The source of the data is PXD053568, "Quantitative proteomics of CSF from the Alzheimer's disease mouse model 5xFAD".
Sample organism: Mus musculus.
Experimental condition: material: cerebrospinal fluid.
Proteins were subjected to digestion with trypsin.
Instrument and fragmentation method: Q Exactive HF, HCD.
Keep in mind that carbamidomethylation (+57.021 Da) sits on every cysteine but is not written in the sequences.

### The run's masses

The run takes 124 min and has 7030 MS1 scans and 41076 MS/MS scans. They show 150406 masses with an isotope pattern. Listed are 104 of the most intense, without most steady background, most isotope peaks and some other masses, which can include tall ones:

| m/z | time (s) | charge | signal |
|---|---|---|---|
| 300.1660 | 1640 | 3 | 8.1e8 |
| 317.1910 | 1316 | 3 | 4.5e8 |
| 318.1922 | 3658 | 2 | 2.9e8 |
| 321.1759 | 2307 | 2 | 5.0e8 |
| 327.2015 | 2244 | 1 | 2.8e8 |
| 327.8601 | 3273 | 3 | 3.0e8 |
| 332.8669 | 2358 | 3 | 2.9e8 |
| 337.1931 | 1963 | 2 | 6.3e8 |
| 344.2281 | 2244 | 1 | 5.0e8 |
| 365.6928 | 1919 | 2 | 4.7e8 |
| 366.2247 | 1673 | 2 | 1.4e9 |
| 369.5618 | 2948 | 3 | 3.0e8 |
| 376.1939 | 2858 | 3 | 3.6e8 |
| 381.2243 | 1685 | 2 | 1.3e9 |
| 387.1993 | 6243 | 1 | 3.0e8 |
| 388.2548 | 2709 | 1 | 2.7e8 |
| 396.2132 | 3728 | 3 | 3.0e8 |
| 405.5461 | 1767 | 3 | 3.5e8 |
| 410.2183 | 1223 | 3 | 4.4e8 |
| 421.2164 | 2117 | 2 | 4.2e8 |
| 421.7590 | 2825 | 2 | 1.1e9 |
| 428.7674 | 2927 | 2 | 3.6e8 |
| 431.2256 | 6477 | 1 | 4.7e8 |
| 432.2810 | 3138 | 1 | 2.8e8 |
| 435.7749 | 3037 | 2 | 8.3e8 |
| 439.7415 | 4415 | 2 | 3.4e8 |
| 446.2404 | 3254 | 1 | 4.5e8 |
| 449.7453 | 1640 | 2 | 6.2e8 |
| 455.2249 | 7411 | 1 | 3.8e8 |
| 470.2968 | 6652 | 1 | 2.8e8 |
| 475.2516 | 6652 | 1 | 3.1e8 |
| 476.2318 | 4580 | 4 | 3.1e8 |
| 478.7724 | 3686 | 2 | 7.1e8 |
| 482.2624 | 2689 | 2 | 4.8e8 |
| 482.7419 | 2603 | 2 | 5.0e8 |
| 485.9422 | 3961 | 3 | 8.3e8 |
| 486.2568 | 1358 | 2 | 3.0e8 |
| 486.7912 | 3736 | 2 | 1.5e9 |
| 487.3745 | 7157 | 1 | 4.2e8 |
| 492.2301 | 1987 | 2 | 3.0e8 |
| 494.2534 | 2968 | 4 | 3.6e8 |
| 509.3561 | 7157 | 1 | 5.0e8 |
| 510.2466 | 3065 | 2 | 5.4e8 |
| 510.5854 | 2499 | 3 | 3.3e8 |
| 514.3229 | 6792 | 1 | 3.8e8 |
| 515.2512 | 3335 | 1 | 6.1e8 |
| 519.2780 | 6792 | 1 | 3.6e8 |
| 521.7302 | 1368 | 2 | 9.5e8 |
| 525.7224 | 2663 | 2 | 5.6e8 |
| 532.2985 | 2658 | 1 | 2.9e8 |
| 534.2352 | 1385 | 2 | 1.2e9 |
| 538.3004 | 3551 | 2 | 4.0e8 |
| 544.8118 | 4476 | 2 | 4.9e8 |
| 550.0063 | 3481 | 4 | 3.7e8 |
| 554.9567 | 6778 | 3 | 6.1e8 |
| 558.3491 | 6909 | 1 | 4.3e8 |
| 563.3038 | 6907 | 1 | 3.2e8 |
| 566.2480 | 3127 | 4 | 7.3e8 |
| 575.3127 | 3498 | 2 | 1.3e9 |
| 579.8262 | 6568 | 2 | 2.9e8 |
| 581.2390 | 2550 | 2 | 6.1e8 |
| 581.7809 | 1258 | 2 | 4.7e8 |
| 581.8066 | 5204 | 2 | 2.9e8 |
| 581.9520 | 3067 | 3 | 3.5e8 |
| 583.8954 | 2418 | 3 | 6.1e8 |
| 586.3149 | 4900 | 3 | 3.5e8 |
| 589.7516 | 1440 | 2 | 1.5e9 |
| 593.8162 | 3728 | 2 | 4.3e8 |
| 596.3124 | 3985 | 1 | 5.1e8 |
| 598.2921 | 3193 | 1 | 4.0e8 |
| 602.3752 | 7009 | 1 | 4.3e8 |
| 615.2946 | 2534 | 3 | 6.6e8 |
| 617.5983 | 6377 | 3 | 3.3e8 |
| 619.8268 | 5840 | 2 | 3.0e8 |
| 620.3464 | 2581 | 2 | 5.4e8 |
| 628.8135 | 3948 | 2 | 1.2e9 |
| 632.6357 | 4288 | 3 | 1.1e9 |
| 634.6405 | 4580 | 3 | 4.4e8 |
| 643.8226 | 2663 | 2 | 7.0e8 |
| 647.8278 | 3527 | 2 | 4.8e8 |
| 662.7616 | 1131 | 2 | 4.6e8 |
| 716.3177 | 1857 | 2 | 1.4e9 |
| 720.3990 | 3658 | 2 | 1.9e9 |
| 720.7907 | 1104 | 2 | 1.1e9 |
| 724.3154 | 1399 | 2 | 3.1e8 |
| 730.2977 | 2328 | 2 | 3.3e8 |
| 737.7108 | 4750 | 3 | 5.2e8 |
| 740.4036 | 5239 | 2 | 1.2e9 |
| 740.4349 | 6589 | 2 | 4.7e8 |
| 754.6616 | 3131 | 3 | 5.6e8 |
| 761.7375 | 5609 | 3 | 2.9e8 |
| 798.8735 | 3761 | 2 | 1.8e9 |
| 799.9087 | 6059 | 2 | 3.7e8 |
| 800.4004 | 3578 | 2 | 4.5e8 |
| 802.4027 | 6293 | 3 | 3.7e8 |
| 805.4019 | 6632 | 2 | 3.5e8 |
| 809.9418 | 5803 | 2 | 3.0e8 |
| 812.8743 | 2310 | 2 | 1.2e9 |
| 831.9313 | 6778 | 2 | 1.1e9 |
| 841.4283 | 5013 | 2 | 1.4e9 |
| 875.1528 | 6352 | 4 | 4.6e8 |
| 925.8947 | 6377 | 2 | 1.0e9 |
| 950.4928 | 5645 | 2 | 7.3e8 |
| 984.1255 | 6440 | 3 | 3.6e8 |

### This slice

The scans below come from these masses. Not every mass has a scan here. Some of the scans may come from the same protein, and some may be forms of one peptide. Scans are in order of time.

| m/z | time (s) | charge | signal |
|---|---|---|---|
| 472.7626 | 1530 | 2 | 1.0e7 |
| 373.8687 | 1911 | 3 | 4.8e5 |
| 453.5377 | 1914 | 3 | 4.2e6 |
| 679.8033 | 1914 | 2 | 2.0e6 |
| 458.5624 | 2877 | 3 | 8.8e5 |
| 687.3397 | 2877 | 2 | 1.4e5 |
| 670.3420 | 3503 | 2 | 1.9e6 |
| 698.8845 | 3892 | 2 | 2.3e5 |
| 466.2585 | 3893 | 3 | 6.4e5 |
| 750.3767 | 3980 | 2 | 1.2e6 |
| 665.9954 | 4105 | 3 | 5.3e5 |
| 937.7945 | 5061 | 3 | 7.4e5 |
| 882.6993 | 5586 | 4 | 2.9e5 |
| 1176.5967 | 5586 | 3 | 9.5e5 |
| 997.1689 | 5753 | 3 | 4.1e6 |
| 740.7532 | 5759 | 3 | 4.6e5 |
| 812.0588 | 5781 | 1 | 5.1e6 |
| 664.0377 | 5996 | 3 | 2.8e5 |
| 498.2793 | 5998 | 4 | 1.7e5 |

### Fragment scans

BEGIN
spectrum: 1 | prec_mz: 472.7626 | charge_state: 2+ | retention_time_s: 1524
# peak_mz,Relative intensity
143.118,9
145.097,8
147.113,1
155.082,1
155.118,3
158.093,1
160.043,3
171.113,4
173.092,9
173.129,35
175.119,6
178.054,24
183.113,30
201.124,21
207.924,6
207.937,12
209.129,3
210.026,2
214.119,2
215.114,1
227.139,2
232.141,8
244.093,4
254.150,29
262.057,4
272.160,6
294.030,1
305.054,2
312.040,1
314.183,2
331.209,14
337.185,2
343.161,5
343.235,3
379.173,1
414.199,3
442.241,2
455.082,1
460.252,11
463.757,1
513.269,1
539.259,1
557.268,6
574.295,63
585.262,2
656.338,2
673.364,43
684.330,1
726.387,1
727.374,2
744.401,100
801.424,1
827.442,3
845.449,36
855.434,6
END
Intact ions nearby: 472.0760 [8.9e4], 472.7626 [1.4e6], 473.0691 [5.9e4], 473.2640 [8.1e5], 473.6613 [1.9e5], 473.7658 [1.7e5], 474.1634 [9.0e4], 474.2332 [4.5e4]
Possible peptides: {"VTAVNEVGR": 0.99}
Protein: Neural cell adhesion molecule L1-like protein (Chl1, P70232)
Annotated peaks:
int AV-28	143.118
int TA-28	145.097
int TA-18	155.082
y1-17	158.093
int AV	171.113
int TA	173.092
a2	173.129
y1	175.119
b2-18	183.113
b2	201.124
int VN	214.119
y2-17	215.114
y2	232.141
int NE	244.093
b3-18	254.150
b3	272.160
y3-17	314.183
y3	331.209
y6^2+	337.185
int VNE	343.161
int AVNE	414.199
y4-18	442.241
y4	460.252
p-18^2+	463.757
y5-17	557.268
y5	574.295
y6-17	656.338
y6	673.364
y7-18	726.387
y7-17	727.374
y7	744.401
y8-18	827.442
y8	845.449

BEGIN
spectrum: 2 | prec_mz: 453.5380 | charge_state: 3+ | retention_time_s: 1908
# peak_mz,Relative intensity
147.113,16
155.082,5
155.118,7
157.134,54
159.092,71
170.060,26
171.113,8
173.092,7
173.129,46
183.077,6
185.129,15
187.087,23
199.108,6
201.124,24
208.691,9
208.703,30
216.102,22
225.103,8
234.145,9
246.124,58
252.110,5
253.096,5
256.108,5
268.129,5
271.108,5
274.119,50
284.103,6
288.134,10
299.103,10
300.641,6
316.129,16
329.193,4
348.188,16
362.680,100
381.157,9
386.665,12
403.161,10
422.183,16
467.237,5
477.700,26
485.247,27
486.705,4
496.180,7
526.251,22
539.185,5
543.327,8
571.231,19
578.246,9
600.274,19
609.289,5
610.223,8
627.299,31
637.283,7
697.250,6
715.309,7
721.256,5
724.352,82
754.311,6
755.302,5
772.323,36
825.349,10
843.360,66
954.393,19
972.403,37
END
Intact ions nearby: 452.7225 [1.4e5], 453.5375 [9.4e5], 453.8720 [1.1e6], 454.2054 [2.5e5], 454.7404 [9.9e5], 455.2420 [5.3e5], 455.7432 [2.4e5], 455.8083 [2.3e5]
Possible peptides: {"LSWEAGDDHNSK": 0.99}
Protein: Neural cell adhesion molecule L1-like protein (Chl1, P70232)
Annotated peaks:
y1	147.113
immonium W	159.092
a2	173.129
b2	201.124
y2	234.145
int SW-28	246.124
int HN	252.110
int DH	253.096
int SW-18	256.108
int SW	274.119
int WE-28	288.134
y5^2+	300.641
int WE	316.129
y3	348.188
y7^2+	386.665
int SWE	403.161
y8^2+	422.183
y4-18	467.237
y9-18^2+	477.700
y4	485.247
y9^2+	486.705
y10-17^2+	571.231
y5	600.274
y7-18	754.311
y7-17	755.302
y7	772.323
y8-18	825.349
y8	843.360
y9-18	954.393
y9	972.403

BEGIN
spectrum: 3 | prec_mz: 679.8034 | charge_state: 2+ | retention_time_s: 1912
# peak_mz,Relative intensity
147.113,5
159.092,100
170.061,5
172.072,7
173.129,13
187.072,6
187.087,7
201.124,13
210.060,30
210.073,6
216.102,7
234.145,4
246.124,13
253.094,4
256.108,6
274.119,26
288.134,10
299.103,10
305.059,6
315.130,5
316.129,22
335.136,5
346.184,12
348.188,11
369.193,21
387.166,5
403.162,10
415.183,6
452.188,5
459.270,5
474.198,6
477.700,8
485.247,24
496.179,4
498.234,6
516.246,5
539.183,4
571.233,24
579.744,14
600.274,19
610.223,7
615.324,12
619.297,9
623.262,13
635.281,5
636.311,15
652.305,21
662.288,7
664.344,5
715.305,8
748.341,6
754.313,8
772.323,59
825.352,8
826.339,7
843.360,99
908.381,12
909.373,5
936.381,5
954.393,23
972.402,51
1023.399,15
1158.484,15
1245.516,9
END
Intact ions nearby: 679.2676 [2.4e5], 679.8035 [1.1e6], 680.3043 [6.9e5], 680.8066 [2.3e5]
Same neutral mass as scan 2, in a different charge state and at about the same time. Recurring here: that scan's y1, y2, y3, y4, y5, y7, y8 and y9.
Possible peptides: {"LSWEAGDDHNSK": 0.99}
Protein: Neural cell adhesion molecule L1-like protein (Chl1, P70232)
Annotated peaks:
y1	147.113
immonium W	159.092
a2	173.129
b2	201.124
y2	234.145
int SW-28	246.124
int DH	253.094
int SW-18	256.108
int SW	274.119
int WE-28	288.134
int WE	316.129
y3	348.188
b3-18	369.193
int WEA	387.166
int SWE	403.162
int SWEA	474.198
y9-18^2+	477.700
y4	485.247
b4-18	498.234
b4	516.246
y10-17^2+	571.233
y10^2+	579.744
y5	600.274
y11^2+	623.262
y6	715.305
y7-18	754.313
y7	772.323
y8-18	825.352
y8-17	826.339
y8	843.360
y9-18	954.393
y9	972.402
y10	1158.484
y11	1245.516

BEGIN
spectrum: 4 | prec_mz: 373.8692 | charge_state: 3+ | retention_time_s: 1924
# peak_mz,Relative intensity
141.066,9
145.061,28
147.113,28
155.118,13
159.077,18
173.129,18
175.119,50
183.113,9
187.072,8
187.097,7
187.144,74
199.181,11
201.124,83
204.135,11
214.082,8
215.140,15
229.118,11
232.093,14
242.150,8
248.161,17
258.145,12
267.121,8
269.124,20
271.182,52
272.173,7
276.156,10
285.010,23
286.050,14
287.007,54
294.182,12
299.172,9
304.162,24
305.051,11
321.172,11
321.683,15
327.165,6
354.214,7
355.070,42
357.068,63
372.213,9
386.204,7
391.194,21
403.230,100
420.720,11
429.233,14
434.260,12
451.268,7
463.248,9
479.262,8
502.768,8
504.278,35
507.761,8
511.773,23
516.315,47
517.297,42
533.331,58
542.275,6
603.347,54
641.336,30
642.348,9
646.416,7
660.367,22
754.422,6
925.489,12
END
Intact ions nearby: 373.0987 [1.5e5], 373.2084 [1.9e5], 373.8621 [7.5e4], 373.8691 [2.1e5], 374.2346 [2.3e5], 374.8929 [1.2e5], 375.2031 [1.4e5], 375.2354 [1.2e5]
Possible peptides: {"PPGNLHLSER": 0.99}
Protein: Neural cell adhesion molecule L1-like protein (Chl1, P70232)
Annotated peaks:
y1	175.119
y3-18^2+	187.097
y2	304.162
y5^2+	321.172
y3	391.194
a5	451.268
y8^2+	463.248
b5	479.262
y9-18^2+	502.768
y4	504.278
y9^2+	511.773
y5	641.336
y6	754.422
y8	925.489

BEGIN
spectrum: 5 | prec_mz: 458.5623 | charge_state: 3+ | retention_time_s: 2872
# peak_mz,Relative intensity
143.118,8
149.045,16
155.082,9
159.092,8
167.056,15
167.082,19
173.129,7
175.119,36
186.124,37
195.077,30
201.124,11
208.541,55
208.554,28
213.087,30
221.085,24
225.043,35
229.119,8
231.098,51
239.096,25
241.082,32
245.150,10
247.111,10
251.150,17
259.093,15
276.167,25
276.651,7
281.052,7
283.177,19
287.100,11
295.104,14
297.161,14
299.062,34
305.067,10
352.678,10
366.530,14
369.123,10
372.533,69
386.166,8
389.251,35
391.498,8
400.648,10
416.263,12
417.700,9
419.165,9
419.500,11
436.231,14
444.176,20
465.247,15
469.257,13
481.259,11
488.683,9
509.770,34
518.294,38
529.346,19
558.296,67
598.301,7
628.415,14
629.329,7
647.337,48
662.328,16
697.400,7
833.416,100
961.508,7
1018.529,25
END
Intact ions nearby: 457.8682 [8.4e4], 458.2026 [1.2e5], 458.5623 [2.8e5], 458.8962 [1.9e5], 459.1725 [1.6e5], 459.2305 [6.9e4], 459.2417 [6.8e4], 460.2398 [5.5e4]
Possible peptides: {"EEPGKWEELTR": 0.99}
Protein: Neural cell adhesion molecule L1-like protein (Chl1, P70232)
Annotated peaks:
int PG	155.082
immonium W	159.092
y1	175.119
y3-18^2+	186.124
a2	231.098
b2-18	241.082
b2	259.093
y2	276.167
int PGK	283.177
y9^3+	372.533
y3	389.251
int PGKW	469.257
y7^2+	481.259
y8^2+	509.770
y4	518.294
y9^2+	558.296
int PGKWE	598.301
y5-18	629.329
y5	647.337
y6	833.416
y7	961.508
y8	1018.529

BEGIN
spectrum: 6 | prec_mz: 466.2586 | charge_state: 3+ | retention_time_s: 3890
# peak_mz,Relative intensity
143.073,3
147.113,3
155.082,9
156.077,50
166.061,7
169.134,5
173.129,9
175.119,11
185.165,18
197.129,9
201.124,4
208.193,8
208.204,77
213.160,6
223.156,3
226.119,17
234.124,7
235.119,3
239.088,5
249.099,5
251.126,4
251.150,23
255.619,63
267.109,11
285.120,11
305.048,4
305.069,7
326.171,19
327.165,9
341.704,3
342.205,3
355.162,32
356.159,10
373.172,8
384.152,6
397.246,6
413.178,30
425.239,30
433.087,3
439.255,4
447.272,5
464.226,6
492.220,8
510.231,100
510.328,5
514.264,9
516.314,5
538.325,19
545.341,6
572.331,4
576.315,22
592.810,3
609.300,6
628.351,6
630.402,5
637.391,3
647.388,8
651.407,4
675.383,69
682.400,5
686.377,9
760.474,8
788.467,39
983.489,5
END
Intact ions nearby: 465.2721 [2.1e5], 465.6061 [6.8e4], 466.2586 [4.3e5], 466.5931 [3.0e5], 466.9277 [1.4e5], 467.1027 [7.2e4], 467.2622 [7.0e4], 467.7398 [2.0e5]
Possible peptides: {"IHPVEVLVPGAEH": 0.99}
Protein: Neural cell adhesion molecule L1-like protein (Chl1, P70232)
Annotated peaks:
int PG	155.082
y1	156.077
int PV-28	169.134
int VL-28	185.165
int PV	197.129
int VL	213.160
a2	223.156
int PGA	226.119
int HP	235.119
b2	251.150
y5^2+	255.619
y2-18	267.109
y2	285.120
int PVE	326.171
int EVL	342.205
int PGAE	355.162
y3	356.159
y4	413.178
int PVEV	425.239
b4	447.272
y5-18	492.220
y5	510.231
int PVEVL	538.325
b5	576.315
y6	609.300
int PVEVLV	637.391
a6	647.388
b6	675.383
a7	760.474
b7	788.467

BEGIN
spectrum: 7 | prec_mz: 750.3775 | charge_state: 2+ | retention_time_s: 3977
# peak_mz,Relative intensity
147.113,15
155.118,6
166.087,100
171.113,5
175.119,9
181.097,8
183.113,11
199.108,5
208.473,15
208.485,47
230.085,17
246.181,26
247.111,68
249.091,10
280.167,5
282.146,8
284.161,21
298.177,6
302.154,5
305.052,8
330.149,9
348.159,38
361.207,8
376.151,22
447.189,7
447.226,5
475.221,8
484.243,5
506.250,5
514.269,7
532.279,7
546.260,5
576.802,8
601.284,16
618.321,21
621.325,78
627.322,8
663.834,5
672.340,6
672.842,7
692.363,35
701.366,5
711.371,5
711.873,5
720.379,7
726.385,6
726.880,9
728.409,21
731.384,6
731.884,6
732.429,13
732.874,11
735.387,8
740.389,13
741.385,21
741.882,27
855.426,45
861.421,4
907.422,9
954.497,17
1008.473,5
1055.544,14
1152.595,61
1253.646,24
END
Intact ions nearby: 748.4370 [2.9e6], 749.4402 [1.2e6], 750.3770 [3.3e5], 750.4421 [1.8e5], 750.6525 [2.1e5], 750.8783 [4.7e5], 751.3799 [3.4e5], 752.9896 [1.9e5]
Possible peptides: {"VM(ox)TPTVYAPYDVK": 0.99}
Protein: Neural cell adhesion molecule L1-like protein (Chl1, P70232)
Annotated peaks:
y1	147.113
int TP-28	171.113
int TP-18	181.097
b2-64	183.113
int TP	199.108
y2	246.181
b2	247.111
int M(ox)T	249.091
int PTV-18	280.167
b3-64	284.161
int PTV	298.177
b3-18	330.149
b3	348.159
y3	361.207
int PYD	376.151
int M(ox)TPT	447.189
int PYDV	475.221
int PTVYA	532.279
b5	546.260
y10^2+	576.802
y11-18^2+	618.321
y5	621.325
y11^2+	627.322
y6	692.363
y7	855.426
b8-18	861.421
y8	954.497
y9	1055.544
y10	1152.595
y11	1253.646

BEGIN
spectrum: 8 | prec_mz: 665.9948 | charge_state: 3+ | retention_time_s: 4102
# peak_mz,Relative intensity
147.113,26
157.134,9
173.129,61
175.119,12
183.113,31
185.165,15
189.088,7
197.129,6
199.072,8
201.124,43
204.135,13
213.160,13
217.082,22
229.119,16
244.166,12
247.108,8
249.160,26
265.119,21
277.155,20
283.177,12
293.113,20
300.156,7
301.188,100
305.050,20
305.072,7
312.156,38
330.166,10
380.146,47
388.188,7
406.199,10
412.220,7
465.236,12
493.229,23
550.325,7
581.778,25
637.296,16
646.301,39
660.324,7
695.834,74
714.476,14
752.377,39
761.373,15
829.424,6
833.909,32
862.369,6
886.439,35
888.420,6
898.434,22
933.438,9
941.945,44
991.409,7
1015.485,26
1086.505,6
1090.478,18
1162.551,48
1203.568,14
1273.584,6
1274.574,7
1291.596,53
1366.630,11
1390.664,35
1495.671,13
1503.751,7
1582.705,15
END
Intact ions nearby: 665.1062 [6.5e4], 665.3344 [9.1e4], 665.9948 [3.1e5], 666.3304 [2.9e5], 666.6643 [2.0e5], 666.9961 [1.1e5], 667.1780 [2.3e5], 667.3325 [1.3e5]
Possible peptides: {"ISEYIVEFEGNREEPGK": 0.99}
Protein: Neural cell adhesion molecule L1-like protein (Chl1, P70232)
Annotated peaks:
y1	147.113
a2	173.129
b2-18	183.113
int IV-28	185.165
int SE-28	189.088
int SE-18	199.072
b2	201.124
y2	204.135
int IV	213.160
int SE	217.082
int VE	229.119
int YI-28	249.160
int EY-28	265.119
int YI	277.155
y3-18	283.177
int EY	293.113
y3	301.188
b3-18	312.156
b3	330.166
int SEY	380.146
int EYI-18	388.188
int EYI	406.199
y4-18	412.220
a4	465.236
b4	493.229
y10^2+	581.778
y11-18^2+	637.296
y11^2+	646.301
p-17^3+	660.324
y12^2+	695.834
y13^2+	752.377
y7	829.424
y14^2+	833.909
y8	886.439
y15^2+	898.434
y16-17^2+	933.438
y16^2+	941.945
y9	1015.485
y10	1162.551
y11-18	1273.584
y11-17	1274.574
y11	1291.596
y12	1390.664
y13	1503.751

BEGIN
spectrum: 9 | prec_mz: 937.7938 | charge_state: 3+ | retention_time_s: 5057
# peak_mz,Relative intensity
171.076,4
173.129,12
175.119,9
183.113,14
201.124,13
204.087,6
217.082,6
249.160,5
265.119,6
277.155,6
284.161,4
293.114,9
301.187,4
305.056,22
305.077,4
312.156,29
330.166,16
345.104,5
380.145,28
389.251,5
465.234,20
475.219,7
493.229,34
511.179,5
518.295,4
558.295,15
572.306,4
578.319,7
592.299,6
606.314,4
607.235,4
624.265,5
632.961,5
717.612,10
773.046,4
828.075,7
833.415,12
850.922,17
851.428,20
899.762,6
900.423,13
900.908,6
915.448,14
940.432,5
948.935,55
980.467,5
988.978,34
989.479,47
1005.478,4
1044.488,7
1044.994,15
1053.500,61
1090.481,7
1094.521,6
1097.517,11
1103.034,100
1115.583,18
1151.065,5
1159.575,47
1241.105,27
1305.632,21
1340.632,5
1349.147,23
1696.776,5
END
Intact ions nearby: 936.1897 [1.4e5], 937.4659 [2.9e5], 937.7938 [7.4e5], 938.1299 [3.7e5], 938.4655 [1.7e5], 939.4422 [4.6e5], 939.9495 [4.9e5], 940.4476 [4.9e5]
Possible peptides: {"ISEYIVEFEGNREEPGKWEELTR with an M+1 precursor": 0.99}
Protein: Neural cell adhesion molecule L1-like protein (Chl1, P70232)
Annotated peaks:
a2	173.129
y1	175.119
b2-18	183.113
b2	201.124
int SE	217.082
int YI-28	249.160
int EY-28	265.119
int YI	277.155
int EY	293.114
b3-18	312.156
b3	330.166
int SEY	380.145
y3	389.251
a4	465.234
b4-18	475.219
b4	493.229
y4	518.295
y9^2+	558.295
a5	578.319
b5	606.314
y6	833.415
y14^2+	850.922
y14^2+ isotope	851.428
y22^3+	899.762
y15^2+	915.448
y16^2+	988.978
b17^2+	989.479
y17-18^2+	1044.488
y17-17^2+	1044.994
y17^2+	1053.500
y18-17^2+	1094.521
y18^2+	1103.034
y9	1115.583
y19-17^2+	1151.065
y19^2+	1159.575
y20^2+	1241.105
y21^2+	1305.632
y22-17^2+	1340.632
y22^2+	1349.147

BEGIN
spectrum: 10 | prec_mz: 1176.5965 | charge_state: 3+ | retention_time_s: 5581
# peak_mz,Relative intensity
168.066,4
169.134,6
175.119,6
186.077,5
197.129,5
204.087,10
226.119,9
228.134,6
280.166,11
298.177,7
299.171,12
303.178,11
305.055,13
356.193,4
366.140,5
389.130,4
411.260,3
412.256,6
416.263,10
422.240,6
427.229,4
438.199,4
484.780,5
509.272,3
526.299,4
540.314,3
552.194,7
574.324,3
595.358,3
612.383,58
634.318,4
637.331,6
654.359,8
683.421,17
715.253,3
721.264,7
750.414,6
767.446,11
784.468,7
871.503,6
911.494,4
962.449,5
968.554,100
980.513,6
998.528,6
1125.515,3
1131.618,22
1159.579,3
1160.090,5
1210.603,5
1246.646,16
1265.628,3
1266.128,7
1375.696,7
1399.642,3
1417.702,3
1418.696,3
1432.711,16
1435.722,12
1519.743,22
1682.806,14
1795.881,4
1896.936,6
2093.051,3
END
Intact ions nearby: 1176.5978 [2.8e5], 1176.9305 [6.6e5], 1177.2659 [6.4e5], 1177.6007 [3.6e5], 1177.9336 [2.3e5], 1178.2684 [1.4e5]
Possible peptides: {"VQAINQLGSSPDPQPVTLYSGEDYPSTAPVIQR": 0.99}
Protein: Neural cell adhesion molecule L1-like protein (Chl1, P70232)
Annotated peaks:
int PV-28	169.134
y1	175.119
int PV	197.129
int PQ	226.119
b2	228.134
int PVT-18	280.166
int PVT	298.177
b3	299.171
y2	303.178
int INQ	356.193
int SGED	389.130
int PVTL	411.260
b4	412.256
y3	416.263
int PQPV	422.240
int QAIN	427.229
int PDPQ	438.199
y9^2+	484.780
b5-17	509.272
b5	526.299
int PVTLY	574.324
y5-17	595.358
y5	612.383
int PDPQPV	634.318
b6-17	637.331
b6	654.359
y6	683.421
b7-17	750.414
b7	767.446
y7	784.468
y8	871.503
b9	911.494
y9	968.554
b10-18	980.513
b10	998.528
y10	1131.618
y21^2+	1159.579
y21^2+ isotope	1160.090
b12	1210.603
y11	1246.646
y23^2+	1265.628
y23^2+ isotope	1266.128
y12	1375.696
b14-18	1417.702
b14-17	1418.696
y13	1432.711
b14	1435.722
y14	1519.743
y15	1682.806
y16	1795.881
y17	1896.936
y19	2093.051

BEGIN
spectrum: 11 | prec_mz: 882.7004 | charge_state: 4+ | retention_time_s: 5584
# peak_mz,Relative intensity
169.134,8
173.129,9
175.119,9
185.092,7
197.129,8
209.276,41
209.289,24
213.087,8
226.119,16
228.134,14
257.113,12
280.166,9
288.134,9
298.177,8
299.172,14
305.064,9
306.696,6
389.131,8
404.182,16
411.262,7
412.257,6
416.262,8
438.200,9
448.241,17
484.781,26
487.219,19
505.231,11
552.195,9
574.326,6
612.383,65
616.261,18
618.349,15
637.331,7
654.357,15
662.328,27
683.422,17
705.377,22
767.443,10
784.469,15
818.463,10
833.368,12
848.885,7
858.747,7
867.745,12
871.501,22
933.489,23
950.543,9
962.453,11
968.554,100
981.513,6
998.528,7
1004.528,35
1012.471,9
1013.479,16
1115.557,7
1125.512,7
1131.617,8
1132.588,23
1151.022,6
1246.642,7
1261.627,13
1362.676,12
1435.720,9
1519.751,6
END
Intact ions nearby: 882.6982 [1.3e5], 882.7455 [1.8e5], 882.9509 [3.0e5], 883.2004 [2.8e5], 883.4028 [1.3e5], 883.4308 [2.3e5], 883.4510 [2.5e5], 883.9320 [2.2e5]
Same neutral mass as scan 10, in a different charge state and at about the same time. The peaks in common include scan 10's y6, y7, y8, y9, y9^2+, y10, y11 and y14.
Possible peptides: {"VQAINQLGSSPDPQPVTLYSGEDYPSTAPVIQR": 0.99}
Protein: Neural cell adhesion molecule L1-like protein (Chl1, P70232)
Annotated peaks:
int PV-28	169.134
y1	175.119
int SP	185.092
int PV	197.129
int PD	213.087
int PQ	226.119
b2	228.134
int PVT-18	280.166
int PVT	298.177
b3	299.172
y5^2+	306.696
int SGED	389.131
int PVTL	411.262
b4	412.257
y3	416.262
int PDPQ	438.200
y9^2+	484.781
int PVTLY	574.326
y5	612.383
b6-17	637.331
b6	654.357
y6	683.422
b7	767.443
y7	784.469
y8	871.501
y9-18	950.543
y9	968.554
b10	998.528
y10	1131.617
y11	1246.642
b14	1435.720
y14	1519.751

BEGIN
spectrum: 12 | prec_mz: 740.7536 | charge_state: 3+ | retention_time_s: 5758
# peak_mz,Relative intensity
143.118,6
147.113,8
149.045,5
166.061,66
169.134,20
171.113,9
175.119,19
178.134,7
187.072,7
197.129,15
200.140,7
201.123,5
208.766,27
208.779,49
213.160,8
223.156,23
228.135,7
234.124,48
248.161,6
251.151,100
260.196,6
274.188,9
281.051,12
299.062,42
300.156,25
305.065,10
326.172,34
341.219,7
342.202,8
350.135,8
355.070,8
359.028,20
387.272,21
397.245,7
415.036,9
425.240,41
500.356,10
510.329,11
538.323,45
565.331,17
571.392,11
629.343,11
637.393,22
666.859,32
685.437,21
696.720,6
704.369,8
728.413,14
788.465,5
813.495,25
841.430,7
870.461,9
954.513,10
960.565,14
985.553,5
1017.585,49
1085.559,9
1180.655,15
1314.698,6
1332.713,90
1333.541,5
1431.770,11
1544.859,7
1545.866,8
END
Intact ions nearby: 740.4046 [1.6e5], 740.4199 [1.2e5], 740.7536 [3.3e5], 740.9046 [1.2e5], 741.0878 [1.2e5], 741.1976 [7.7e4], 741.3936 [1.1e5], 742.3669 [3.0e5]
Possible peptides: {"IHPVEVLVPGAEHIVHLMTK with an M+1 precursor": 0.90}
Protein: Neural cell adhesion molecule L1-like protein (Chl1, P70232)
Annotated peaks:
y1	147.113
a2	223.156
y2	248.161
b2	251.151
int PVE	326.172
int EVL	342.202
int PVEV	425.240
int PVEVL	538.323
y5	629.343
int PVEVLV	637.393
y12^2+	666.859
y6	728.413
b7	788.465
y12-18	1314.698
y12	1332.713
y13	1431.770
y14	1544.859
y14 isotope	1545.866

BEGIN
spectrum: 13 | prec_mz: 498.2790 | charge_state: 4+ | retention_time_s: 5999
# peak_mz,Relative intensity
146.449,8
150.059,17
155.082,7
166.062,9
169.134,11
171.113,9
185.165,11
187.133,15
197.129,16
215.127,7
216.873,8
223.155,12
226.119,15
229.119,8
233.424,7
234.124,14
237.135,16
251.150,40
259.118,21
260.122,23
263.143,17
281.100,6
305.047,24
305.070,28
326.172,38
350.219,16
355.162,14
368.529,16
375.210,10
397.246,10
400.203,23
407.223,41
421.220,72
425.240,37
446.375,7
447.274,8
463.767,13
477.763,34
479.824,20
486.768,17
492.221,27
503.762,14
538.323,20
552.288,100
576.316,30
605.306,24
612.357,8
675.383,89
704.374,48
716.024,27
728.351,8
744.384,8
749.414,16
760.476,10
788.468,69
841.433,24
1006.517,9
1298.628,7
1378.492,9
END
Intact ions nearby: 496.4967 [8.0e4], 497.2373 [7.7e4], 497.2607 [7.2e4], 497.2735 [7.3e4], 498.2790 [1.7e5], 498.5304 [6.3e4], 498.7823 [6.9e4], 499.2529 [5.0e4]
Relative to scan 6, the neutral mass is about 593.33 Da heavier. Recurring here: scan 6's b2, b4, b5, b6 and b7. Moved by the same mass, divided by the ion's charge: that scan's y1 to 749.414 (y6 here), y4 to 1006.517 (y9 here), y5^2+ to 552.288 (y10^2+ here).
Possible peptides: {"IHPVEVLVPGAEHIVHLM": 0.99}
Protein: Neural cell adhesion molecule L1-like protein (Chl1, P70232)
Annotated peaks:
y1	150.059
a2	223.155
int PGA	226.119
b2	251.150
y2	263.143
int PVE	326.172
int HIV	350.219
int PGAE	355.162
y10^3+	368.529
y6^2+	375.210
y3	400.203
int PVEV	425.240
b4	447.274
int PGAEH	492.221
y9^2+	503.762
int PVEVL	538.323
y10^2+	552.288
b5	576.316
int PGAEHI	605.306
y5	612.357
b6	675.383
y6	749.414
a7	760.476
b7	788.468
y9	1006.517

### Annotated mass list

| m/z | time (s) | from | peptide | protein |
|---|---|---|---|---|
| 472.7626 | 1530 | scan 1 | VTAVNEVGR | Chl1 |
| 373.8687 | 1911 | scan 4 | PPGNLHLSER | Chl1 |
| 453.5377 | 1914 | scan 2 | LSWEAGDDHNSK | Chl1 |
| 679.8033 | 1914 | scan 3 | LSWEAGDDHNSK | Chl1 |
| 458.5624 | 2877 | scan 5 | EEPGKWEELTR | Chl1 |
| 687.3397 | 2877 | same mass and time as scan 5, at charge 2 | EEPGKWEELTR | Chl1 |
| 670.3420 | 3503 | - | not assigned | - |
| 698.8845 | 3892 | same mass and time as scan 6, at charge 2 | IHPVEVLVPGAEH | Chl1 |
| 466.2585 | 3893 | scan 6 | IHPVEVLVPGAEH | Chl1 |
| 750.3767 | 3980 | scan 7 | VM(ox)TPTVYAPYDVK | Chl1 |
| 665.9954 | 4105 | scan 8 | ISEYIVEFEGNREEPGK | Chl1 |
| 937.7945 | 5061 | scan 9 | ISEYIVEFEGNREEPGKWEELTR with an M+1 precursor | Chl1 |
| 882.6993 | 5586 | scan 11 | VQAINQLGSSPDPQPVTLYSGEDYPSTAPVIQR | Chl1 |
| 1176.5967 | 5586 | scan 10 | VQAINQLGSSPDPQPVTLYSGEDYPSTAPVIQR | Chl1 |
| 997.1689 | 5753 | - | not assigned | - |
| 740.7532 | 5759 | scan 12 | IHPVEVLVPGAEHIVHLMTK with an M+1 precursor | Chl1 |
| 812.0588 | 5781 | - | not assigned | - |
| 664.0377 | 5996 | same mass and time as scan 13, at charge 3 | IHPVEVLVPGAEHIVHLM | Chl1 |
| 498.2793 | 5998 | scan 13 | IHPVEVLVPGAEHIVHLM | Chl1 |

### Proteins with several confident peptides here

- Scans 1, 2, 3, 4, 5, 6, 7, 8, 9, 10, 11, 12 and 13: 11 peptides of Neural cell adhesion molecule L1-like protein (Chl1, P70232). These scans cover residues 614-623, 630-664, 686-694, 772-817 and 1032-1051 of its 1209 residues.